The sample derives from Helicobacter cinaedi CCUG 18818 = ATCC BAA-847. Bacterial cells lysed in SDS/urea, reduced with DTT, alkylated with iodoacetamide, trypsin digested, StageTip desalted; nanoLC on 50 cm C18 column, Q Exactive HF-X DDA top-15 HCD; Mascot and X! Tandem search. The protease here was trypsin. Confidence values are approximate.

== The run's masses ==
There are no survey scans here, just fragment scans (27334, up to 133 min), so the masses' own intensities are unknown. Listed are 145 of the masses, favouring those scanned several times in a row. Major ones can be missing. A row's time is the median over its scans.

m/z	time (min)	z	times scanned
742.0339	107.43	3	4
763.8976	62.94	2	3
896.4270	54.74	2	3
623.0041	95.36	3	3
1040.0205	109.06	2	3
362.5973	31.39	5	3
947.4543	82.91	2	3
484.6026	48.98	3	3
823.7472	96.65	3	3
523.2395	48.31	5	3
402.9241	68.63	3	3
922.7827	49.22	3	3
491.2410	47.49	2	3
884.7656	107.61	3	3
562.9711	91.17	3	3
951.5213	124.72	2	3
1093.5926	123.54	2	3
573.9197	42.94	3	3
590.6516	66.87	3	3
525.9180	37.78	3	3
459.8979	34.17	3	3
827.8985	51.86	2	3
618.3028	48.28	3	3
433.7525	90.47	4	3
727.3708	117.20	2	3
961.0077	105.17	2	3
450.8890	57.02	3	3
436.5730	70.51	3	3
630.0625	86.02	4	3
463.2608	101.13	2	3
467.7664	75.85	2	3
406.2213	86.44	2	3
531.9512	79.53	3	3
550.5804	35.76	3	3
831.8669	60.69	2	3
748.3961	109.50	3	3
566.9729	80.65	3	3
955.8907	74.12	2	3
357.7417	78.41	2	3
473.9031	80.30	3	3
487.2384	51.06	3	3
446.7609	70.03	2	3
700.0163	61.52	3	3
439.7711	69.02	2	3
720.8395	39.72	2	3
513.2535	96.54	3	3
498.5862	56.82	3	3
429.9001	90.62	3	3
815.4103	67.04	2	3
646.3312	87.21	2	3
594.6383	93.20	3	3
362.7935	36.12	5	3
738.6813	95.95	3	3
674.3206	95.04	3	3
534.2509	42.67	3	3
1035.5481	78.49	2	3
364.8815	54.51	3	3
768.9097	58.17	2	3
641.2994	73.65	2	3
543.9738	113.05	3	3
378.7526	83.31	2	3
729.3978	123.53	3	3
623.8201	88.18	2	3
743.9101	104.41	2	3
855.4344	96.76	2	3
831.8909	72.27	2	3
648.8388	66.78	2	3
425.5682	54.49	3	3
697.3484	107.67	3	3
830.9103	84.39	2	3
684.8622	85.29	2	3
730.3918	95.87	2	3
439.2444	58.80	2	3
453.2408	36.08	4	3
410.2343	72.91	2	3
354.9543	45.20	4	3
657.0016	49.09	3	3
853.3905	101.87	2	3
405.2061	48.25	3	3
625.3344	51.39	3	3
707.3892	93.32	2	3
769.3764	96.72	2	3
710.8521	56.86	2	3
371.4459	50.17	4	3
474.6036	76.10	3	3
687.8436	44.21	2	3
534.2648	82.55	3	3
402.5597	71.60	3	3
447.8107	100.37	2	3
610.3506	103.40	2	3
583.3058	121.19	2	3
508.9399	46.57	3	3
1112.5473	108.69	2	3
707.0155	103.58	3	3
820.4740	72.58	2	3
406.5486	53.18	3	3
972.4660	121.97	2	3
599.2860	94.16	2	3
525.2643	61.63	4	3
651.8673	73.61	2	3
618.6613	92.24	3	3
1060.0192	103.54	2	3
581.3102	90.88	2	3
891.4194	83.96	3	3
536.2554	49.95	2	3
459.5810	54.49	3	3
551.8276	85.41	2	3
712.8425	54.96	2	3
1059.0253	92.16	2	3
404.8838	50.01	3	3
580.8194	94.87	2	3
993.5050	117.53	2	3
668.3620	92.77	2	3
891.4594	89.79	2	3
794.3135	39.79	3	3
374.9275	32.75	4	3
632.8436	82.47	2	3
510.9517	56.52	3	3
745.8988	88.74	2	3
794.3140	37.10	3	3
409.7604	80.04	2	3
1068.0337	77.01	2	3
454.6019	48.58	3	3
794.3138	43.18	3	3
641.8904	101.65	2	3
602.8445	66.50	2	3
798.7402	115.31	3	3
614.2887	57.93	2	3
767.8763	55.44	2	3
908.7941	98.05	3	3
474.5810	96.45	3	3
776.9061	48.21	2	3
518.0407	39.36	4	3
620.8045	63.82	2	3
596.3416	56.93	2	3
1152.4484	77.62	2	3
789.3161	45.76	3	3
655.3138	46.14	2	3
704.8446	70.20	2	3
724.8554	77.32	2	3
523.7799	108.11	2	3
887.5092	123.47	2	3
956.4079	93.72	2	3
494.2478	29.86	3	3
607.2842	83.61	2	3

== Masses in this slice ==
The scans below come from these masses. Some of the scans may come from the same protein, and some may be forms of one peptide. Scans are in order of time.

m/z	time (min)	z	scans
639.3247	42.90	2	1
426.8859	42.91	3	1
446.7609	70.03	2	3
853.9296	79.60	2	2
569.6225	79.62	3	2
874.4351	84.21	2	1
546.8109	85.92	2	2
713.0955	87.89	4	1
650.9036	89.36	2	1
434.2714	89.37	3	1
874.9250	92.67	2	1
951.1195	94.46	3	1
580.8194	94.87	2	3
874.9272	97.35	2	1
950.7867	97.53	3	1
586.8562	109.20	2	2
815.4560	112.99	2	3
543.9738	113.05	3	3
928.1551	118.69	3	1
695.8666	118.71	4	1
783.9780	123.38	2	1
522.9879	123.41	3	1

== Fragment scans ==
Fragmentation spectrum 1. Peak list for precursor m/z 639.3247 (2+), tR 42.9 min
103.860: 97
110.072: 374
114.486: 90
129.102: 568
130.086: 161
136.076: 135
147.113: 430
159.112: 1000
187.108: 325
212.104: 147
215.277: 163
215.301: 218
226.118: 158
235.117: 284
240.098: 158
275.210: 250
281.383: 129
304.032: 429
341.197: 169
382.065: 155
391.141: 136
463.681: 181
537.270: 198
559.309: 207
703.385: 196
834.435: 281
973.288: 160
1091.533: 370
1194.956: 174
Top candidate: SVEQMEALDKK, probability 0.99
From: Adenylate kinase (adk, A0AAI8MM36)
Interpreted peaks: 129.102: y1-H2O; 130.086: y1-NH3; 147.113: y1; 159.112: a2; 187.108: b2; 275.210: y2; 537.270: y9-H2O++; 703.385: y6; 834.435: y7; 1091.533: y9

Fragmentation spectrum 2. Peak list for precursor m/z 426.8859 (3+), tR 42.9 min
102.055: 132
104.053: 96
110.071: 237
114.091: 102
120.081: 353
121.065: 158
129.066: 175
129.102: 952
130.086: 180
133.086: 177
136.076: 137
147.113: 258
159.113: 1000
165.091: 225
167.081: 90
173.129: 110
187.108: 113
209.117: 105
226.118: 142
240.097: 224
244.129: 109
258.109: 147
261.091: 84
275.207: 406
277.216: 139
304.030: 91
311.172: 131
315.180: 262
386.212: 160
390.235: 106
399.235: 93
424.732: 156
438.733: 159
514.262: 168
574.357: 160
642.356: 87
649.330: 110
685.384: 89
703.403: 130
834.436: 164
Top candidate: SVEQMEALDKK picked at isotope +1, probability 0.99
From: Adenylate kinase (adk, A0AAI8MM36)
Interpreted peaks: 102.055: immonium E; 104.053: immonium M; 129.102: y1-H2O; 130.086: y1-NH3; 147.113: y1; 159.113: a2; 187.108: b2; 275.207: y2; 390.235: y3; 574.357: y5; 685.384: y6-H2O; 703.403: y6; 834.436: y7

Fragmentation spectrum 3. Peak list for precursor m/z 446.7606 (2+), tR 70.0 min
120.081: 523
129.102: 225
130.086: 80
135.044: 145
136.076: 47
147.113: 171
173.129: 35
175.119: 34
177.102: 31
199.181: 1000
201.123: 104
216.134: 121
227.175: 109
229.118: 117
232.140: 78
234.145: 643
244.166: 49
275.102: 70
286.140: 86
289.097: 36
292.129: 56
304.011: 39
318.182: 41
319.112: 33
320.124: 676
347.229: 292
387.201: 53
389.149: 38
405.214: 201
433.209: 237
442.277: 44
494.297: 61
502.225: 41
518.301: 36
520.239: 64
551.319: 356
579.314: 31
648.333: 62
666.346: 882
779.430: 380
Top candidate: IIDGFISK, probability 0.99
From: Adenylate kinase (adk, A0AAI8MM36)
Interpreted peaks: 120.081: immonium F; 129.102: y1-H2O; 130.086: y1-NH3; 147.113: y1; 173.129: int. IS-CO; 199.181: a2; 201.123: int. IS; 216.134: y2-H2O; 227.175: b2; 229.118: int. ID; 234.145: y2; 286.140: int. IDG; 318.182: int. GFI; 320.124: int. DGF; 347.229: y3; 405.214: int. GFIS; 433.209: int. IDGF; 494.297: y4; 551.319: y5; 648.333: y6-H2O; 666.346: y6; 779.430: y7

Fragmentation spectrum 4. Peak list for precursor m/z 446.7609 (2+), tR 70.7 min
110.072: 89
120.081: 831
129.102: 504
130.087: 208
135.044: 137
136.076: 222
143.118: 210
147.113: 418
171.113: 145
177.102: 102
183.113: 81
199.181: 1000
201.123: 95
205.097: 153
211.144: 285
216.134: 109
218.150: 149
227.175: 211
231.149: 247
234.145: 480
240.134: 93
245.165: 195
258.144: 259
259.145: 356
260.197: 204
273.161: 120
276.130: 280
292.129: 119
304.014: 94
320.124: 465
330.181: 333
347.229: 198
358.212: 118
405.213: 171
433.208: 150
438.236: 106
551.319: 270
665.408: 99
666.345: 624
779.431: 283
Same precursor as scan 3. The peaks in common include scan 3's b2, y1, y2, y3, y5, y6 and y7.
Top candidate: IIDGFISK, probability 0.99
From: Adenylate kinase (adk, A0AAI8MM36)
Interpreted peaks: 120.081: immonium F; 129.102: y1-H2O; 130.087: y1-NH3; 147.113: y1; 177.102: int. GF-CO; 183.113: int. IS-H2O; 199.181: a2; 201.123: int. IS; 205.097: int. GF; 216.134: y2-H2O; 227.175: b2; 234.145: y2; 320.124: int. DGF; 347.229: y3; 405.213: int. GFIS; 433.208: int. IDGF; 551.319: y5; 666.345: y6; 779.431: y7

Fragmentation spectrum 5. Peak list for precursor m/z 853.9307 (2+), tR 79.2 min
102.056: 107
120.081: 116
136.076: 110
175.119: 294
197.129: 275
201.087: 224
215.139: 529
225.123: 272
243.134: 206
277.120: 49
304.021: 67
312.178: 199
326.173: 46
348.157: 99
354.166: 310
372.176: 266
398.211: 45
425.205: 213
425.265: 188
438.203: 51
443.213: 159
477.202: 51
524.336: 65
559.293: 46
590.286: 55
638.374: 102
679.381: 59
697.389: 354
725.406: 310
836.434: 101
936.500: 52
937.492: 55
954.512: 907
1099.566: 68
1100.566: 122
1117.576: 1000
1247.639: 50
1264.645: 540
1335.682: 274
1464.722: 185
Top candidate: EIEAFYTQSNVLHR, probability 0.99
From: Adenylate kinase (adk, A0AAI8MM36)
Interpreted peaks: 102.056: a1; 120.081: immonium F; 136.076: immonium Y; 175.119: y1; 201.087: int. EA; 215.139: a2; 225.123: b2-H2O; 243.134: b2; 312.178: y2; 348.157: int. EAF; 354.166: b3-H2O; 372.176: b3; 425.205: b4-H2O; 425.265: y3; 443.213: b4; 524.336: y4; 559.293: y9++; 590.286: b5; 638.374: y5; 725.406: y6; 836.434: y7-NH3; 936.500: y8-H2O; 937.492: y8-NH3; 954.512: y8; 1099.566: y9-H2O; 1117.576: y9; 1264.645: y10; 1335.682: y11; 1464.722: y12

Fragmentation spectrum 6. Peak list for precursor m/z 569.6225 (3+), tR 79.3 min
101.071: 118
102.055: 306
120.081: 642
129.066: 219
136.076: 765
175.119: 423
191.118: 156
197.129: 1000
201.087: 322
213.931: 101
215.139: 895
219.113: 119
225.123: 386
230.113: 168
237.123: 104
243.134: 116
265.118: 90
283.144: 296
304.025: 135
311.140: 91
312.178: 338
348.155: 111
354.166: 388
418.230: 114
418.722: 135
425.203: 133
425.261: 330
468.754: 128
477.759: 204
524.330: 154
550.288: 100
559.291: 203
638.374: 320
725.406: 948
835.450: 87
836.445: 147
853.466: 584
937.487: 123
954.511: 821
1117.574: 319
The same neutral mass as scan 5, in a different charge state and at about the same time. The peaks in common include that scan's y2, y3, y4, y5, y6, y8, y9 and y9++.
Top candidate: EIEAFYTQSNVLHR, probability 0.99
From: Adenylate kinase (adk, A0AAI8MM36)
Interpreted peaks: 101.071: immonium Q; 102.055: a1; 120.081: immonium F; 136.076: immonium Y; 175.119: y1; 191.118: int. AF-CO; 201.087: int. EA; 215.139: a2; 219.113: int. AF; 225.123: b2-H2O; 230.113: int. TQ; 237.123: int. YT-CO; 243.134: b2; 265.118: int. YT; 283.144: int. FY-CO; 311.140: int. FY; 312.178: y2; 348.155: int. EAF; 354.166: b3-H2O; 418.230: y7-H2O++; 418.722: y7-NH3++; 425.203: b4-H2O; 425.261: y3; 468.754: y8-H2O++; 477.759: y8++; 524.330: y4; 550.288: y9-H2O++; 559.291: y9++; 638.374: y5; 725.406: y6; 835.450: y7-H2O; 836.445: y7-NH3; 853.466: y7; 937.487: y8-NH3; 954.511: y8; 1117.574: y9

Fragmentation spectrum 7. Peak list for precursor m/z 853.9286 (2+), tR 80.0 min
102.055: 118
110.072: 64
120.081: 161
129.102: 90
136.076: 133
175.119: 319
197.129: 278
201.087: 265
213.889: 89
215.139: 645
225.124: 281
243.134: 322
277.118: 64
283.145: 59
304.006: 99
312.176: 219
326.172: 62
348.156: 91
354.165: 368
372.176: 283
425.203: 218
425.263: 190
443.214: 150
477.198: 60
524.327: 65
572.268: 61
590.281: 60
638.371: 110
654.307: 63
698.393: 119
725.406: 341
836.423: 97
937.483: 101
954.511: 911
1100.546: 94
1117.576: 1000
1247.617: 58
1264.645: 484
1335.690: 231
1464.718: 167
The same neutral mass as scan 6, at another charge. The peaks in common include that scan's y1, y2, y3, y4, y5, y6, y8 and y9.
Top candidate: EIEAFYTQSNVLHR, probability 0.99
From: Adenylate kinase (adk, A0AAI8MM36)
Interpreted peaks: 102.055: a1; 110.072: immonium H; 120.081: immonium F; 136.076: immonium Y; 175.119: y1; 201.087: int. EA; 215.139: a2; 225.124: b2-H2O; 243.134: b2; 312.176: y2; 348.156: int. EAF; 354.165: b3-H2O; 372.176: b3; 425.203: b4-H2O; 425.263: y3; 443.214: b4; 524.327: y4; 572.268: b5-H2O; 590.281: b5; 638.371: y5; 725.406: y6; 937.483: y8-NH3; 954.511: y8; 1100.546: y9-NH3; 1117.576: y9; 1247.617: y10-NH3; 1264.645: y10; 1335.690: y11; 1464.718: y12

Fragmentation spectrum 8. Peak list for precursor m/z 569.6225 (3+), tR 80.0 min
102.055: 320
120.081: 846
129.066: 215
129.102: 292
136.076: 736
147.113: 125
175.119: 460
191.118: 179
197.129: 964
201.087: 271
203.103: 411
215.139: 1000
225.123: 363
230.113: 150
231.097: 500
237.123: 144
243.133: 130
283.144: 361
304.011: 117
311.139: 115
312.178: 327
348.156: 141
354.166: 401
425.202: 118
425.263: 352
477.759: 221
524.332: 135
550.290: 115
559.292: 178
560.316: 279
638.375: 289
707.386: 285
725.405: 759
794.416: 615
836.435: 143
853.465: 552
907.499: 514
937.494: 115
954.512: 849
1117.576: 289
Same precursor as scan 6. Shared peaks include scan 6's y4, y5, y6, y7, y8, y8++, y9 and y9++.
Top candidate: EIEAFYTQSNVLHR, probability 0.99
From: Adenylate kinase (adk, A0AAI8MM36)
Interpreted peaks: 102.055: a1; 120.081: immonium F; 136.076: immonium Y; 175.119: y1; 201.087: int. EA; 215.139: a2; 225.123: b2-H2O; 230.113: int. TQ; 243.133: b2; 283.144: int. FY-CO; 311.139: int. FY; 312.178: y2; 348.156: int. EAF; 354.166: b3-H2O; 425.202: b4-H2O; 425.263: y3; 477.759: y8++; 524.332: y4; 550.290: y9-H2O++; 559.292: y9++; 638.375: y5; 725.405: y6; 836.435: y7-NH3; 853.465: y7; 937.494: y8-NH3; 954.512: y8; 1117.576: y9

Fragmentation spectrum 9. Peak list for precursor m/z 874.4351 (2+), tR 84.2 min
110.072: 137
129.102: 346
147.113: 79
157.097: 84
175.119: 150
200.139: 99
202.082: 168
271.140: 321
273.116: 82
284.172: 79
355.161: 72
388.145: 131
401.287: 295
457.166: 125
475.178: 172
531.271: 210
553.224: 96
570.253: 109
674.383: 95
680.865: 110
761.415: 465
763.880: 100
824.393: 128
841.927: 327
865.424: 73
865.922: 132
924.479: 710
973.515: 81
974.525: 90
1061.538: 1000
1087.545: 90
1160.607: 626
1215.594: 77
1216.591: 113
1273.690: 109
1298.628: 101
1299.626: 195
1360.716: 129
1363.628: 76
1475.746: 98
Top candidate: NSADSIVHYSTGDLLR, probability 0.99
From: Adenylate kinase (adk, A0AAI8MM36)
Interpreted peaks: 110.072: immonium H; 175.119: y1; 202.082: b2; 388.145: b4; 401.287: y3; 457.166: b5-H2O; 475.178: b5; 531.271: y9++; 570.253: b6-H2O; 674.383: y6; 680.865: y12++; 761.415: y7; 824.393: b8; 865.424: parent-H2O++; 865.922: parent-NH3++; 924.479: y8; 1061.538: y9; 1160.607: y10; 1273.690: y11; 1360.716: y12; 1475.746: y13

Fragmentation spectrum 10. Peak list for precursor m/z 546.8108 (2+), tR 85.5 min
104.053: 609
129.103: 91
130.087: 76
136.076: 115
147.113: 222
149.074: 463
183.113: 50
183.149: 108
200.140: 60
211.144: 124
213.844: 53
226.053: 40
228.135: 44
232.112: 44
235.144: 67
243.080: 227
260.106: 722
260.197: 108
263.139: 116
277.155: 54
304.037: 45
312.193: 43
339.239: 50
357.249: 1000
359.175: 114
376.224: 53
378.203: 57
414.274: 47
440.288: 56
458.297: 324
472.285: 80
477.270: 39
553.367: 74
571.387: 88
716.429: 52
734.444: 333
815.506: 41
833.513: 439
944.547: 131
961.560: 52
Top candidate: MQVYLTPLK, probability 0.99
From: Adenylate kinase (adk, A0AAI8MM36)
Interpreted peaks: 104.053: immonium M; 129.103: y1-H2O; 130.087: y1-NH3; 136.076: immonium Y; 147.113: y1; 183.149: int. PL-CO; 200.140: int. QV-CO; 211.144: int. PL; 228.135: int. QV; 232.112: a2; 235.144: int. VY-CO; 243.080: b2-NH3; 260.106: b2; 260.197: y2; 263.139: int. VY; 277.155: int. YL; 312.193: int. LTP; 339.239: y3-H2O; 357.249: y3; 359.175: b3; 376.224: int. VYL; 378.203: int. YLT; 440.288: y4-H2O; 458.297: y4; 472.285: y8-H2O++; 477.270: int. VYLT; 553.367: y5-H2O; 571.387: y5; 716.429: y6-H2O; 734.444: y6; 815.506: y7-H2O; 833.513: y7; 944.547: y8-NH3

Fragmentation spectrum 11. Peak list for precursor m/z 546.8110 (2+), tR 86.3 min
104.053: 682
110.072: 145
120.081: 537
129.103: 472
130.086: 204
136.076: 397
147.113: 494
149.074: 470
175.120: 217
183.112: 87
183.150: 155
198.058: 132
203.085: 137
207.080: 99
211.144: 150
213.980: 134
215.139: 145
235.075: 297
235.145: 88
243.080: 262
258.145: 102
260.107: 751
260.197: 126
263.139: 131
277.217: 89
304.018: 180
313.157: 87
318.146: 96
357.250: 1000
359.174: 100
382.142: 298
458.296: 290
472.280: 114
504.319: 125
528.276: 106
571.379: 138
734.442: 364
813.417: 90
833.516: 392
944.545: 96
The same precursor as scan 10. Recurring here: scan 10's b3, y1, y2, y3, y4, y5, y6 and y7.
Top candidate: MQVYLTPLK, probability 0.99
From: Adenylate kinase (adk, A0AAI8MM36)
Interpreted peaks: 104.053: immonium M; 129.103: y1-H2O; 130.086: y1-NH3; 136.076: immonium Y; 147.113: y1; 183.150: int. PL-CO; 211.144: int. PL; 215.139: int. LT; 235.145: int. VY-CO; 243.080: b2-NH3; 260.107: b2; 260.197: y2; 263.139: int. VY; 357.250: y3; 359.174: b3; 458.296: y4; 472.280: y8-H2O++; 571.379: y5; 734.442: y6; 833.516: y7; 944.545: y8-NH3

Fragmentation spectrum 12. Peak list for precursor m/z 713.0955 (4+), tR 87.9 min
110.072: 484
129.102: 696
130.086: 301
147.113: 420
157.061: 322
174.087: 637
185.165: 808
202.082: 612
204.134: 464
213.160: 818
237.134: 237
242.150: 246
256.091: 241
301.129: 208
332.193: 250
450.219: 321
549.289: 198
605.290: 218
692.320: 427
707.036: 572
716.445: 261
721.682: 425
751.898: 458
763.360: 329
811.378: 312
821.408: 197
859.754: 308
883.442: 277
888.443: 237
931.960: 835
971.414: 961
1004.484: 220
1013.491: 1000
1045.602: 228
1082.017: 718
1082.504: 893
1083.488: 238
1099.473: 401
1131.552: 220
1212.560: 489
Top candidate: NSADSIVHYSTGDLLREEVASGSEQGK, probability 0.99
From: Adenylate kinase (adk, A0AAI8MM36)
Interpreted peaks: 110.072: immonium H; 129.102: y1-H2O; 130.086: y1-NH3; 147.113: y1; 174.087: a2; 185.165: int. IV-CO; 202.082: b2; 204.134: y2; 213.160: int. IV; 237.134: int. VH; 256.091: b3-NH3; 301.129: int. HY; 332.193: y3; 605.290: y6; 692.320: y7; 721.682: y20+++; 751.898: y14++; 763.360: y8; 821.408: y23+++; 859.754: y24+++; 888.443: y17++; 931.960: y18++; 1004.484: y19-H2O++; 1013.491: y19++; 1082.017: y20++; 1131.552: y21++

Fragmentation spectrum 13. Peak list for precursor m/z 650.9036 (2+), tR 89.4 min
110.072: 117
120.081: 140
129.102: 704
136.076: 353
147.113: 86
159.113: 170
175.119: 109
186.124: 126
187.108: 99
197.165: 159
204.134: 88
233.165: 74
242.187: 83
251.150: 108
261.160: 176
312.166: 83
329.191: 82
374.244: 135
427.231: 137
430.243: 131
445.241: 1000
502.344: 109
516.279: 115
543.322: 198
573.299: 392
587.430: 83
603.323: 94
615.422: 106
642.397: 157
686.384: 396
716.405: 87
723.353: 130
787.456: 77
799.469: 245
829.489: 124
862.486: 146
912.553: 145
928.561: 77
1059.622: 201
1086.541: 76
Top candidate: KLFLIIGAPGSGK, probability 0.99
From: Adenylate kinase (adk, A0AAI8MM36)
Interpreted peaks: 120.081: immonium F; 129.102: y1-H2O; 147.113: y1; 186.124: y2-H2O; 187.108: y2-NH3; 204.134: y2; 233.165: int. LF-CO; 242.187: b2; 261.160: int. LF; 374.244: int. LFL; 427.231: y5-H2O; 445.241: y5; 502.344: b4; 516.279: y6; 573.299: y7; 587.430: a5; 615.422: b5; 642.397: parent-NH3++; 686.384: y8; 799.469: y9; 912.553: y10; 1059.622: y11

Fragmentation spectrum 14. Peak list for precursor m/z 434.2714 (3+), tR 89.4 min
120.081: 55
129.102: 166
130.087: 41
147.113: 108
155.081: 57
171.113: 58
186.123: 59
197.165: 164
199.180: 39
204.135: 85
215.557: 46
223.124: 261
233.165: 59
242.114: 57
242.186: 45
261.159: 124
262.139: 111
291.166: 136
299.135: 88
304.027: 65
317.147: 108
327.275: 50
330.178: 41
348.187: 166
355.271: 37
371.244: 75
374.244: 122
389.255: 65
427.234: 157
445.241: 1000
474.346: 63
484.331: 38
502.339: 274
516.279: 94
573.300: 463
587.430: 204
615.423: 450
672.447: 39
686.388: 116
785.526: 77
Same neutral mass as scan 13, in a different charge state and at about the same time. Shared peaks include that scan's b4, b5, y1, y2, y5, y6, y7 and y8.
Top candidate: KLFLIIGAPGSGK, probability 0.99
From: Adenylate kinase (adk, A0AAI8MM36)
Interpreted peaks: 120.081: immonium F; 129.102: y1-H2O; 130.087: y1-NH3; 147.113: y1; 155.081: int. PG; 171.113: int. IG; 186.123: b3-H2O++; 204.135: y2; 223.124: y5++; 233.165: int. LF-CO; 242.114: int. PGS; 242.186: b2; 261.159: int. LF; 291.166: y3; 299.135: int. PGSG; 330.178: y4-H2O; 348.187: y4; 371.244: b3-H2O; 374.244: int. LFL; 389.255: b3; 427.234: y5-H2O; 445.241: y5; 474.346: a4; 484.331: b4-H2O; 502.339: b4; 516.279: y6; 573.300: y7; 587.430: a5; 615.423: b5; 686.388: y8; 785.526: b7

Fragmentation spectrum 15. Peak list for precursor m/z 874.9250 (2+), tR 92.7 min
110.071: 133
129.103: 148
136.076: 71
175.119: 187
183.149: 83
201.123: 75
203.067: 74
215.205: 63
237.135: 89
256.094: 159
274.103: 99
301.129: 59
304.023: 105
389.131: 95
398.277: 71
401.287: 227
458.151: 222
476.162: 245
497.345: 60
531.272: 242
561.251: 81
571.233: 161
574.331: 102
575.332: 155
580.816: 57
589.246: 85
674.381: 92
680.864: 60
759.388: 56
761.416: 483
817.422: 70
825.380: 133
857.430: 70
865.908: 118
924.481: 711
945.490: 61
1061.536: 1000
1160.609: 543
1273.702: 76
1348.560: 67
Against scan 9, this peptide measures about 0.98 Da heavier. Shared peaks include that scan's y6, y7, y8, y9, y9++, y10, y11 and y12++. Shifted by that mass: that scan's b2 to 203.067, b4 to 389.131, b5 to 476.162, b8 to 825.380.
Top candidate: N(+0.98)SADSIVHYSTGDLLR, probability 0.99
From: Adenylate kinase (adk, A0AAI8MM36)
Interpreted peaks: 110.071: immonium H; 136.076: immonium Y; 175.119: y1; 201.123: int. SI; 203.067: b2; 237.135: int. VH; 256.094: b3-H2O; 274.103: b3; 301.129: int. HY; 389.131: b4; 401.287: y3; 458.151: b5-H2O; 476.162: b5; 531.272: y9++; 561.251: a6; 571.233: b6-H2O; 589.246: b6; 674.381: y6; 680.864: y12++; 761.416: y7; 817.422: y15++; 825.380: b8; 924.481: y8; 1061.536: y9; 1160.609: y10; 1273.702: y11; 1348.560: b13

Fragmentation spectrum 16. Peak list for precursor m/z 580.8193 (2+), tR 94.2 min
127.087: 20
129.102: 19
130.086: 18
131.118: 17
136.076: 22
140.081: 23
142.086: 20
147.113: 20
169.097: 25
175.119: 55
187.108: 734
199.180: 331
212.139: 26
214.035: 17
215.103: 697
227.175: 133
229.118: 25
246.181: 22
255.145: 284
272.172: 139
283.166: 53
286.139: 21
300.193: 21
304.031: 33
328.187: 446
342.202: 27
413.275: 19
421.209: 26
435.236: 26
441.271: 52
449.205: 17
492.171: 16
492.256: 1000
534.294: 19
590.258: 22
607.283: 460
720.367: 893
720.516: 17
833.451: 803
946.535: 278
Top candidate: DVIIIDGYPR, probability 0.99
From: Adenylate kinase (adk, A0AAI8MM36)
Interpreted peaks: 136.076: immonium Y; 175.119: y1; 187.108: a2; 199.180: int. II-CO; 215.103: b2; 227.175: int. II; 229.118: int. ID; 255.145: y2-NH3; 272.172: y2; 286.139: int. IDG; 300.193: a3; 328.187: b3; 342.202: int. IID; 413.275: a4; 435.236: y3; 441.271: b4; 449.205: int. IDGY; 492.256: y4; 590.258: y5-NH3; 607.283: y5; 720.367: y6; 833.451: y7; 946.535: y8

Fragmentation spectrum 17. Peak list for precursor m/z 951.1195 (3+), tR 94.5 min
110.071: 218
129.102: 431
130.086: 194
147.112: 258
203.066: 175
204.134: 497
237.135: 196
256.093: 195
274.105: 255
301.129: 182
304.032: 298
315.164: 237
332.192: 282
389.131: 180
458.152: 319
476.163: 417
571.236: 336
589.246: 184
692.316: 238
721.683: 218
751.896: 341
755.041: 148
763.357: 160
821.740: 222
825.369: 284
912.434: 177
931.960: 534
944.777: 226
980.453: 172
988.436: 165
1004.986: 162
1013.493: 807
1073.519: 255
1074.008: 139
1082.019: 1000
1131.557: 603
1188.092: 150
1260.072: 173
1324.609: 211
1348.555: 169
Top candidate: N(+0.98)SADSIVHYSTGDLLREEVASGSEQGK picked at isotope +1, probability 0.90
From: Adenylate kinase (adk, A0AAI8MM36)
Interpreted peaks: 110.071: immonium H; 129.102: y1-H2O; 130.086: y1-NH3; 147.112: y1; 203.066: b2; 204.134: y2; 237.135: int. VH; 256.093: b3-H2O; 274.105: b3; 301.129: int. HY; 315.164: y3-NH3; 332.192: y3; 389.131: b4; 458.152: b5-H2O; 476.163: b5; 571.236: b6-H2O; 589.246: b6; 692.316: y7; 751.896: y14++; 763.357: y8; 825.369: b8; 931.960: y18++; 944.777: parent-H2O+++; 988.436: b9; 1004.986: y19-NH3++; 1013.493: y19++; 1073.519: y20-NH3++; 1082.019: y20++; 1131.557: y21++; 1188.092: y22++; 1260.072: b24++; 1348.555: b13

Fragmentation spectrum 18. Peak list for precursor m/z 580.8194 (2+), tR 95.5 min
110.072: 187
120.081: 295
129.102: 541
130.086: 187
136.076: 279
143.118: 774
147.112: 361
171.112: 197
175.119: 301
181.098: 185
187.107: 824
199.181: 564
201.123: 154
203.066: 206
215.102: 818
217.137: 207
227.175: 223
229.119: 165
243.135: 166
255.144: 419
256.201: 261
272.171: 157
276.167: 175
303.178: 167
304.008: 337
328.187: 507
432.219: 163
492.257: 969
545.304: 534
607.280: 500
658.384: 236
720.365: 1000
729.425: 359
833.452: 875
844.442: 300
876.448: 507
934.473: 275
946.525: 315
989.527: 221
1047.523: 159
The same precursor as scan 16. Shared peaks include scan 16's b3, y1, y2, y4, y5, y6, y7 and y8.
Top candidate: DVIIIDGYPR, probability 0.99
From: Adenylate kinase (adk, A0AAI8MM36)
Interpreted peaks: 136.076: immonium Y; 175.119: y1; 187.107: a2; 199.181: int. II-CO; 201.123: int. ID-CO; 215.102: b2; 227.175: int. II; 229.119: int. ID; 255.144: y2-NH3; 272.171: y2; 328.187: b3; 492.257: y4; 607.280: y5; 720.365: y6; 833.452: y7; 946.525: y8
Likely co-fragmented peptide: SDLDAILEAGR, charge 2, m/z 580.30; its peaks: 203.066: b2; 303.178: y3; 432.219: y4; 545.304: y5; 658.384: y6; 729.425: y7

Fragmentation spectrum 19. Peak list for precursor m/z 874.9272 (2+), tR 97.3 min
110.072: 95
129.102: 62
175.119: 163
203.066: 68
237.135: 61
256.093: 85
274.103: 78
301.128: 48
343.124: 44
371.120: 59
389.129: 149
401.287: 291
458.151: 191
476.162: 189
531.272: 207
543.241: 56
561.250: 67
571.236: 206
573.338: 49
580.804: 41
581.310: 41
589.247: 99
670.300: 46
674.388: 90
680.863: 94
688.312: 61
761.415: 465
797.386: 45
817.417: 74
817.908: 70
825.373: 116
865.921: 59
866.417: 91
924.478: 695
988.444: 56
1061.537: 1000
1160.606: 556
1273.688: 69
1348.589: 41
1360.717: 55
Same precursor as scan 15, but 5 min later. Shared peaks include that scan's y7, y8, y9, y9++, y10, y11, y12++ and y15++.
Top candidate: N(+0.98)SADSIVHYSTGDLLR, probability 0.99
From: Adenylate kinase (adk, A0AAI8MM36)
Interpreted peaks: 110.072: immonium H; 175.119: y1; 203.066: b2; 237.135: int. VH; 256.093: b3-H2O; 274.103: b3; 301.128: int. HY; 371.120: b4-H2O; 389.129: b4; 401.287: y3; 458.151: b5-H2O; 476.162: b5; 531.272: y9++; 561.250: a6; 571.236: b6-H2O; 573.338: y5; 580.804: y10++; 581.310: y10++ iso1; 589.247: b6; 670.300: b7-H2O; 674.388: y6; 680.863: y12++; 688.312: b7; 761.415: y7; 817.417: y15++; 825.373: b8; 865.921: parent-H2O++; 866.417: parent-NH3++; 924.478: y8; 988.444: b9; 1061.537: y9; 1160.606: y10; 1273.688: y11; 1360.717: y12

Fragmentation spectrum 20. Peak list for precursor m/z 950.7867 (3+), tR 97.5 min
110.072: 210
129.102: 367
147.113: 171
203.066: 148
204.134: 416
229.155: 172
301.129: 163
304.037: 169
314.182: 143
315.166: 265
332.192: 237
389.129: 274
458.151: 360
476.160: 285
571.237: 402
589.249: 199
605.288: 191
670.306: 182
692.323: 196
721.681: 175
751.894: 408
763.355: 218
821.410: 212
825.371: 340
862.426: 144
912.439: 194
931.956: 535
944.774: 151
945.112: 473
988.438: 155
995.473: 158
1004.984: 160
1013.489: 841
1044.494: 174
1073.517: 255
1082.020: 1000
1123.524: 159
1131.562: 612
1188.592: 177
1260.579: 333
Against scan 12, the neutral mass is about 0.99 Da heavier. Shared peaks include scan 12's y6, y7, y8, y14++, y18++, y19++, y20++ and y21++. Moved by the same mass: scan 12's b2 to 203.066.
Top candidate: N(+0.98)SADSIVHYSTGDLLREEVASGSEQGK, probability 0.99
From: Adenylate kinase (adk, A0AAI8MM36)
Interpreted peaks: 110.072: immonium H; 129.102: y1-H2O; 147.113: y1; 203.066: b2; 204.134: y2; 301.129: int. HY; 314.182: y3-H2O; 315.166: y3-NH3; 332.192: y3; 389.129: b4; 458.151: b5-H2O; 476.160: b5; 571.237: b6-H2O; 589.249: b6; 605.288: y6; 670.306: b7-H2O; 692.323: y7; 751.894: y14++; 763.355: y8; 825.371: b8; 862.426: y9; 912.439: y26+++; 931.956: y18++; 944.774: parent-H2O+++; 945.112: parent-NH3+++; 988.438: b9; 1004.984: y19-NH3++; 1013.489: y19++; 1044.494: b19++; 1082.020: y20++; 1123.524: b21++; 1131.562: y21++

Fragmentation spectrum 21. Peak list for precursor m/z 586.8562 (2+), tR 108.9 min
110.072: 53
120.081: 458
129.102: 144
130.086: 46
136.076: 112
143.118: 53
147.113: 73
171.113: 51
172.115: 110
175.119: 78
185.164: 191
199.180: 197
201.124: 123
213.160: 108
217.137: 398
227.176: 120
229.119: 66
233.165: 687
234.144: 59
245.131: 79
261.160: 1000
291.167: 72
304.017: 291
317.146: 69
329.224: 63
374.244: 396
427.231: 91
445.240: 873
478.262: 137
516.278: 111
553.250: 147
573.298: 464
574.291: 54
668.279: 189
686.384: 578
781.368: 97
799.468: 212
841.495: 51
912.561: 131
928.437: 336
Against scan 14, the neutral mass is about 128.09 Da lighter. The peaks in common include that scan's y1, y3, y5, y6, y7 and y8. Shifted by that mass: that scan's b3 to 261.160 (b2 here), b4 to 374.244 (b3 here).
Top candidate: LFLIIGAPGSGK, probability 0.99
From: Adenylate kinase (adk, A0AAI8MM36)
Interpreted peaks: 120.081: immonium F; 129.102: y1-H2O; 130.086: y1-NH3; 143.118: int. IG-CO; 147.113: y1; 171.113: int. IG; 199.180: int. LI-CO; 227.176: int. LI; 233.165: a2; 261.160: b2; 291.167: y3; 374.244: b3; 427.231: y5-H2O; 445.240: y5; 516.278: y6; 573.298: y7; 686.384: y8; 799.468: y9

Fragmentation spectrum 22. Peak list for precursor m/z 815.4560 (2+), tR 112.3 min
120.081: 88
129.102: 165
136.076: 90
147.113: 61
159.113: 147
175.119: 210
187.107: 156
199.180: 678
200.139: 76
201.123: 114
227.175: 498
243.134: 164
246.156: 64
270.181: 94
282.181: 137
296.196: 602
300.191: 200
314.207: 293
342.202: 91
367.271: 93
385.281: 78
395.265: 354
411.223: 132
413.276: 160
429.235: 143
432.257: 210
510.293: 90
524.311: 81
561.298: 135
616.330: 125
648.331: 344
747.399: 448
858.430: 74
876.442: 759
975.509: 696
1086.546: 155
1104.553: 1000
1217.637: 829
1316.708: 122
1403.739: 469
Top candidate: LISVIEVEVSESVAR, probability 0.99
From: Adenylate kinase (adk, A0AAI8MM36)
Interpreted peaks: 159.113: int. SV-CO; 175.119: y1; 187.107: int. SV; 199.180: a2; 201.123: int. IS; 227.175: b2; 243.134: int. IE; 246.156: y2; 282.181: int. ISV-H2O; 296.196: b3-H2O; 300.191: int. ISV; 314.207: b3; 342.202: int. VIE; 385.281: a4; 395.265: b4-H2O; 413.276: b4; 429.235: int. SVIE; 432.257: y4; 561.298: y5; 648.331: y6; 747.399: y7; 858.430: y8-H2O; 876.442: y8; 975.509: y9; 1086.546: y10-H2O; 1104.553: y10; 1217.637: y11; 1316.708: y12; 1403.739: y13

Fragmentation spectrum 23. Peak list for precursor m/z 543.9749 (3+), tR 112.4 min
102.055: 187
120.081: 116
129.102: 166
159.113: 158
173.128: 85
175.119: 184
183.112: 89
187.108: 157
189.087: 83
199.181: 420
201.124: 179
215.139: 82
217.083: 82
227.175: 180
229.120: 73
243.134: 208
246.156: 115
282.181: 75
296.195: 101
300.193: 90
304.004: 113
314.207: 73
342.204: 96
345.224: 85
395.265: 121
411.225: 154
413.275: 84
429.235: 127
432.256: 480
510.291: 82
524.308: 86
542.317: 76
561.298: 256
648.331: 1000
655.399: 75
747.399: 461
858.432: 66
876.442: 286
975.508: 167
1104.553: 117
Same neutral mass as scan 22, at another charge and at about the same time. Shared peaks include scan 22's y2, y4, y5, y6, y7, y8, y9 and y10.
Top candidate: LISVIEVEVSESVAR, probability 0.99
From: Adenylate kinase (adk, A0AAI8MM36)
Interpreted peaks: 102.055: immonium E; 159.113: int. SV-CO; 173.128: int. IS-CO; 175.119: y1; 183.112: int. IS-H2O; 187.108: int. SV; 189.087: int. SE-CO; 199.181: a2; 201.124: int. IS; 215.139: int. IE-CO; 217.083: int. SE; 227.175: b2; 229.120: int. EV; 243.134: int. IE; 246.156: y2; 282.181: int. ISV-H2O; 296.195: b3-H2O; 300.193: int. ISV; 314.207: b3; 342.204: int. VIE; 345.224: y3; 395.265: b4-H2O; 413.275: b4; 429.235: int. SVIE; 432.256: y4; 561.298: y5; 648.331: y6; 655.399: b6; 747.399: y7; 858.432: y8-H2O; 876.442: y8; 975.508: y9; 1104.553: y10

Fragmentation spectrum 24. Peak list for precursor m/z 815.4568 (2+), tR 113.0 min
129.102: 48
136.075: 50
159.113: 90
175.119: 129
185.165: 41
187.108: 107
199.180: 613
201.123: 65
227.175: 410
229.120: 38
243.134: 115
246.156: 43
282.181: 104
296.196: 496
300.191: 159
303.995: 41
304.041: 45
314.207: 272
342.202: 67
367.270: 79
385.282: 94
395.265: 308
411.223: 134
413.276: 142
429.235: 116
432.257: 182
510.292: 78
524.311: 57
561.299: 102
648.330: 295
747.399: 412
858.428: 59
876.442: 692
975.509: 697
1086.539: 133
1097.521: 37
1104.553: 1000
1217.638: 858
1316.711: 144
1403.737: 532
Same precursor as scan 22. Shared peaks include that scan's y6, y7, y8, y9, y10, y11, y12 and y13.
Top candidate: LISVIEVEVSESVAR, probability 0.99
From: Adenylate kinase (adk, A0AAI8MM36)
Interpreted peaks: 159.113: int. SV-CO; 175.119: y1; 187.108: int. SV; 199.180: a2; 201.123: int. IS; 227.175: b2; 229.120: int. EV; 243.134: int. IE; 246.156: y2; 282.181: int. ISV-H2O; 296.196: b3-H2O; 300.191: int. ISV; 314.207: b3; 342.202: int. VIE; 385.282: a4; 395.265: b4-H2O; 413.276: b4; 429.235: int. SVIE; 432.257: y4; 561.299: y5; 648.330: y6; 747.399: y7; 858.428: y8-H2O; 876.442: y8; 975.509: y9; 1086.539: y10-H2O; 1104.553: y10; 1217.638: y11; 1316.711: y12; 1403.737: y13

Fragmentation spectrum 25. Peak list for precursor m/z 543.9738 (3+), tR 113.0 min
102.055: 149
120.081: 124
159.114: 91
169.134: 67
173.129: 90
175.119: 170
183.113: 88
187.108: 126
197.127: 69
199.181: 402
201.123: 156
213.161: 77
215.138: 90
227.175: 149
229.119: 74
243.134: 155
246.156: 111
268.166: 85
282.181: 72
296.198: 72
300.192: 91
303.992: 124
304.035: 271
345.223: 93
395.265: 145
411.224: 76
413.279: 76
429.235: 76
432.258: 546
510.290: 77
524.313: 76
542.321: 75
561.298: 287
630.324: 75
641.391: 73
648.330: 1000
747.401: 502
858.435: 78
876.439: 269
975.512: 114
Same neutral mass as scan 24, at another charge and at about the same time. The peaks in common include that scan's y1, y2, y4, y5, y6, y7, y8 and y9.
Top candidate: LISVIEVEVSESVAR, probability 0.99
From: Adenylate kinase (adk, A0AAI8MM36)
Interpreted peaks: 102.055: immonium E; 159.114: int. SV-CO; 173.129: int. IS-CO; 175.119: y1; 183.113: int. IS-H2O; 187.108: int. SV; 199.181: a2; 201.123: int. IS; 213.161: int. VI; 215.138: int. IE-CO; 227.175: b2; 229.119: int. EV; 243.134: int. IE; 246.156: y2; 282.181: int. ISV-H2O; 296.198: b3-H2O; 300.192: int. ISV; 345.223: y3; 395.265: b4-H2O; 413.279: b4; 429.235: int. SVIE; 432.258: y4; 561.298: y5; 630.324: y6-H2O; 648.330: y6; 747.401: y7; 858.435: y8-H2O; 876.439: y8; 975.512: y9

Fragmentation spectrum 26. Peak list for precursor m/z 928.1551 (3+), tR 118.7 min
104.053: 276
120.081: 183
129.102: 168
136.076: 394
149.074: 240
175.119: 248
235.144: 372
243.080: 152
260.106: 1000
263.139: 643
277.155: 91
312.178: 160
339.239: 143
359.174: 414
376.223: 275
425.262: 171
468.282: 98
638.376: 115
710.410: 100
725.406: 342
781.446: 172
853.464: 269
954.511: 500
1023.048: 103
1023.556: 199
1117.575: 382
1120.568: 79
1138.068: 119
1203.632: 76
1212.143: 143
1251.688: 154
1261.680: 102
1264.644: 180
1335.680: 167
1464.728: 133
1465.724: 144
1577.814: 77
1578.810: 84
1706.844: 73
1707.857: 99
Top candidate: MQVYLTPLKEIEAFYTQSNVLHR picked at isotope +2, probability 0.99
From: Adenylate kinase (adk, A0AAI8MM36)
Interpreted peaks: 104.053: immonium M; 120.081: immonium F; 136.076: immonium Y; 175.119: y1; 235.144: int. VY-CO; 243.080: b2-NH3; 260.106: b2; 263.139: int. VY; 277.155: int. YL; 312.178: y2; 339.239: int. PLK; 359.174: b3; 376.223: int. VYL; 425.262: y3; 468.282: int. PLKE; 638.376: y5; 710.410: int. PLKEIE; 725.406: y6; 853.464: y7; 954.511: y8; 1023.048: y17++; 1023.556: y17++ iso1; 1117.575: y9; 1264.644: y10; 1335.680: y11; 1464.728: y12; 1465.724: y12 iso1; 1577.814: y13; 1578.810: y13 iso1; 1706.844: y14; 1707.857: y14 iso1

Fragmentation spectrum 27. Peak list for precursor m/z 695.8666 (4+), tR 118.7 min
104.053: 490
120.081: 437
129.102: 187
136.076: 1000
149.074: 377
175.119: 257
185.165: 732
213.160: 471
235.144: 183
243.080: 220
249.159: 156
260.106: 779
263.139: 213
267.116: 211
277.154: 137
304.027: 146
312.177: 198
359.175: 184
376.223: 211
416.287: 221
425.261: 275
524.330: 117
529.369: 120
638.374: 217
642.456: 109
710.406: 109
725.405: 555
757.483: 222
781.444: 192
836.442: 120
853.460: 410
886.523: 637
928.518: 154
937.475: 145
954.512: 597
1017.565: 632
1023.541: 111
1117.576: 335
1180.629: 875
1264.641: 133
Compared with scan 5, this peptide measures about 1073.59 Da heavier. The peaks in common include that scan's y2, y3, y4, y5, y6, y8, y9 and y10.
Top candidate: MQVYLTPLKEIEAFYTQSNVLHR, probability 0.99
From: Adenylate kinase (adk, A0AAI8MM36)
Interpreted peaks: 104.053: immonium M; 120.081: immonium F; 136.076: immonium Y; 175.119: y1; 185.165: int. VL-CO; 213.160: int. VL; 235.144: int. VY-CO; 243.080: b2-NH3; 249.159: int. YL-CO; 260.106: b2; 263.139: int. VY; 277.154: int. YL; 312.177: y2; 359.175: b3; 376.223: int. VYL; 425.261: y3; 524.330: y4; 638.374: y5; 710.406: int. PLKEIE; 725.405: y6; 836.442: y7-NH3; 853.460: y7; 954.512: y8; 1117.576: y9; 1264.641: y10

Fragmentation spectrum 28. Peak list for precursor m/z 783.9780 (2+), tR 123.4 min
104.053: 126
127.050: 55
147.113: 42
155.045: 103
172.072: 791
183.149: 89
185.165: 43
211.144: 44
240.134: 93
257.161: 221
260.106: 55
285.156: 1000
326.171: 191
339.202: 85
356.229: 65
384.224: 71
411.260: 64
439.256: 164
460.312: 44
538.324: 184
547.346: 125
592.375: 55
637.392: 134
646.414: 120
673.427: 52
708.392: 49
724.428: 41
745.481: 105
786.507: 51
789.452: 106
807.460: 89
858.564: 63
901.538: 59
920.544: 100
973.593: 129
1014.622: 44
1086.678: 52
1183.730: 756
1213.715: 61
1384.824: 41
Top candidate: GNLVPLDIVVSTIVK, probability 0.99
From: Adenylate kinase (adk, A0AAI8MM36)
Interpreted peaks: 147.113: y1; 155.045: b2-NH3; 172.072: b2; 183.149: int. PL-CO; 211.144: int. PL; 257.161: a3; 285.156: b3; 326.171: int. PLD; 356.229: a4; 384.224: b4; 439.256: int. PLDI; 460.312: y4; 538.324: int. PLDIV; 547.346: y5; 592.375: y11++; 637.392: int. PLDIVV; 646.414: y6; 745.481: y7; 858.564: y8; 973.593: y9; 1086.678: y10; 1183.730: y11

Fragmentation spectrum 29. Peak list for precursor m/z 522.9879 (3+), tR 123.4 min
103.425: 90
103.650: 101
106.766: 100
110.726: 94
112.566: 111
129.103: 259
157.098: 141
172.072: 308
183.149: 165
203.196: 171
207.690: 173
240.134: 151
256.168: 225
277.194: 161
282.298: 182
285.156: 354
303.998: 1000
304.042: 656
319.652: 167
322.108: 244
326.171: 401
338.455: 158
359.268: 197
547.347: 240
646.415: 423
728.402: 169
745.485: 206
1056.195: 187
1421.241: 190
Same neutral mass as scan 28, at another charge and at about the same time. Recurring here: scan 28's b2, b3, y5, y6 and y7.
Top candidate: GNLVPLDIVVSTIVK, probability 0.90
From: Adenylate kinase (adk, A0AAI8MM36)
Interpreted peaks: 129.103: y1-H2O; 172.072: b2; 285.156: b3; 326.171: int. PLD; 359.268: y3; 547.347: y5; 646.415: y6; 745.485: y7

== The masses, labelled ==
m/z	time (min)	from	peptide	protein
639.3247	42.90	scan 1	SVEQMEALDKK	adk
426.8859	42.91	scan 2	SVEQMEALDKK picked at isotope +1	adk
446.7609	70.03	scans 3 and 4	IIDGFISK	adk
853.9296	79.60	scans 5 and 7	EIEAFYTQSNVLHR	adk
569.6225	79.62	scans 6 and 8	EIEAFYTQSNVLHR	adk
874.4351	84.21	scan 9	NSADSIVHYSTGDLLR	adk
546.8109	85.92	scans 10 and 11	MQVYLTPLK	adk
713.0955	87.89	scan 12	NSADSIVHYSTGDLLREEVASGSEQGK	adk
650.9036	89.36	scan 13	KLFLIIGAPGSGK	adk
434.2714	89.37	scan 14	KLFLIIGAPGSGK	adk
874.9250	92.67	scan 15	N(+0.98)SADSIVHYSTGDLLR	adk
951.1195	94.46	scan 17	N(+0.98)SADSIVHYSTGDLLREEVASGSEQGK picked at isotope +1	adk
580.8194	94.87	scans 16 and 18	DVIIIDGYPR	adk
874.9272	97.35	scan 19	N(+0.98)SADSIVHYSTGDLLR	adk
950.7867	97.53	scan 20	N(+0.98)SADSIVHYSTGDLLREEVASGSEQGK	adk
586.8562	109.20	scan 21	LFLIIGAPGSGK	adk
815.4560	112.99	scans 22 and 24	LISVIEVEVSESVAR	adk
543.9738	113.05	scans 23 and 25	LISVIEVEVSESVAR	adk
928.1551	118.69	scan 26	MQVYLTPLKEIEAFYTQSNVLHR picked at isotope +2	adk
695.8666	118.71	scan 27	MQVYLTPLKEIEAFYTQSNVLHR	adk
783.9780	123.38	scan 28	GNLVPLDIVVSTIVK	adk
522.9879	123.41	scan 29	GNLVPLDIVVSTIVK	adk

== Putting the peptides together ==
- Scans 1, 2, 3, 4, 5, 6, 7, 8, 9, 10, 11, 12, 13, 14, 15, 16, 17, 18, 19, 20, 21, 22, 23, 24, 25, 26, 27, 28 and 29: 12 peptides of Adenylate kinase (adk, A0AAI8MM36). These scans cover residues 3-15, 25-74, 82-102, 111-125 and 146-168 of its 190 residues.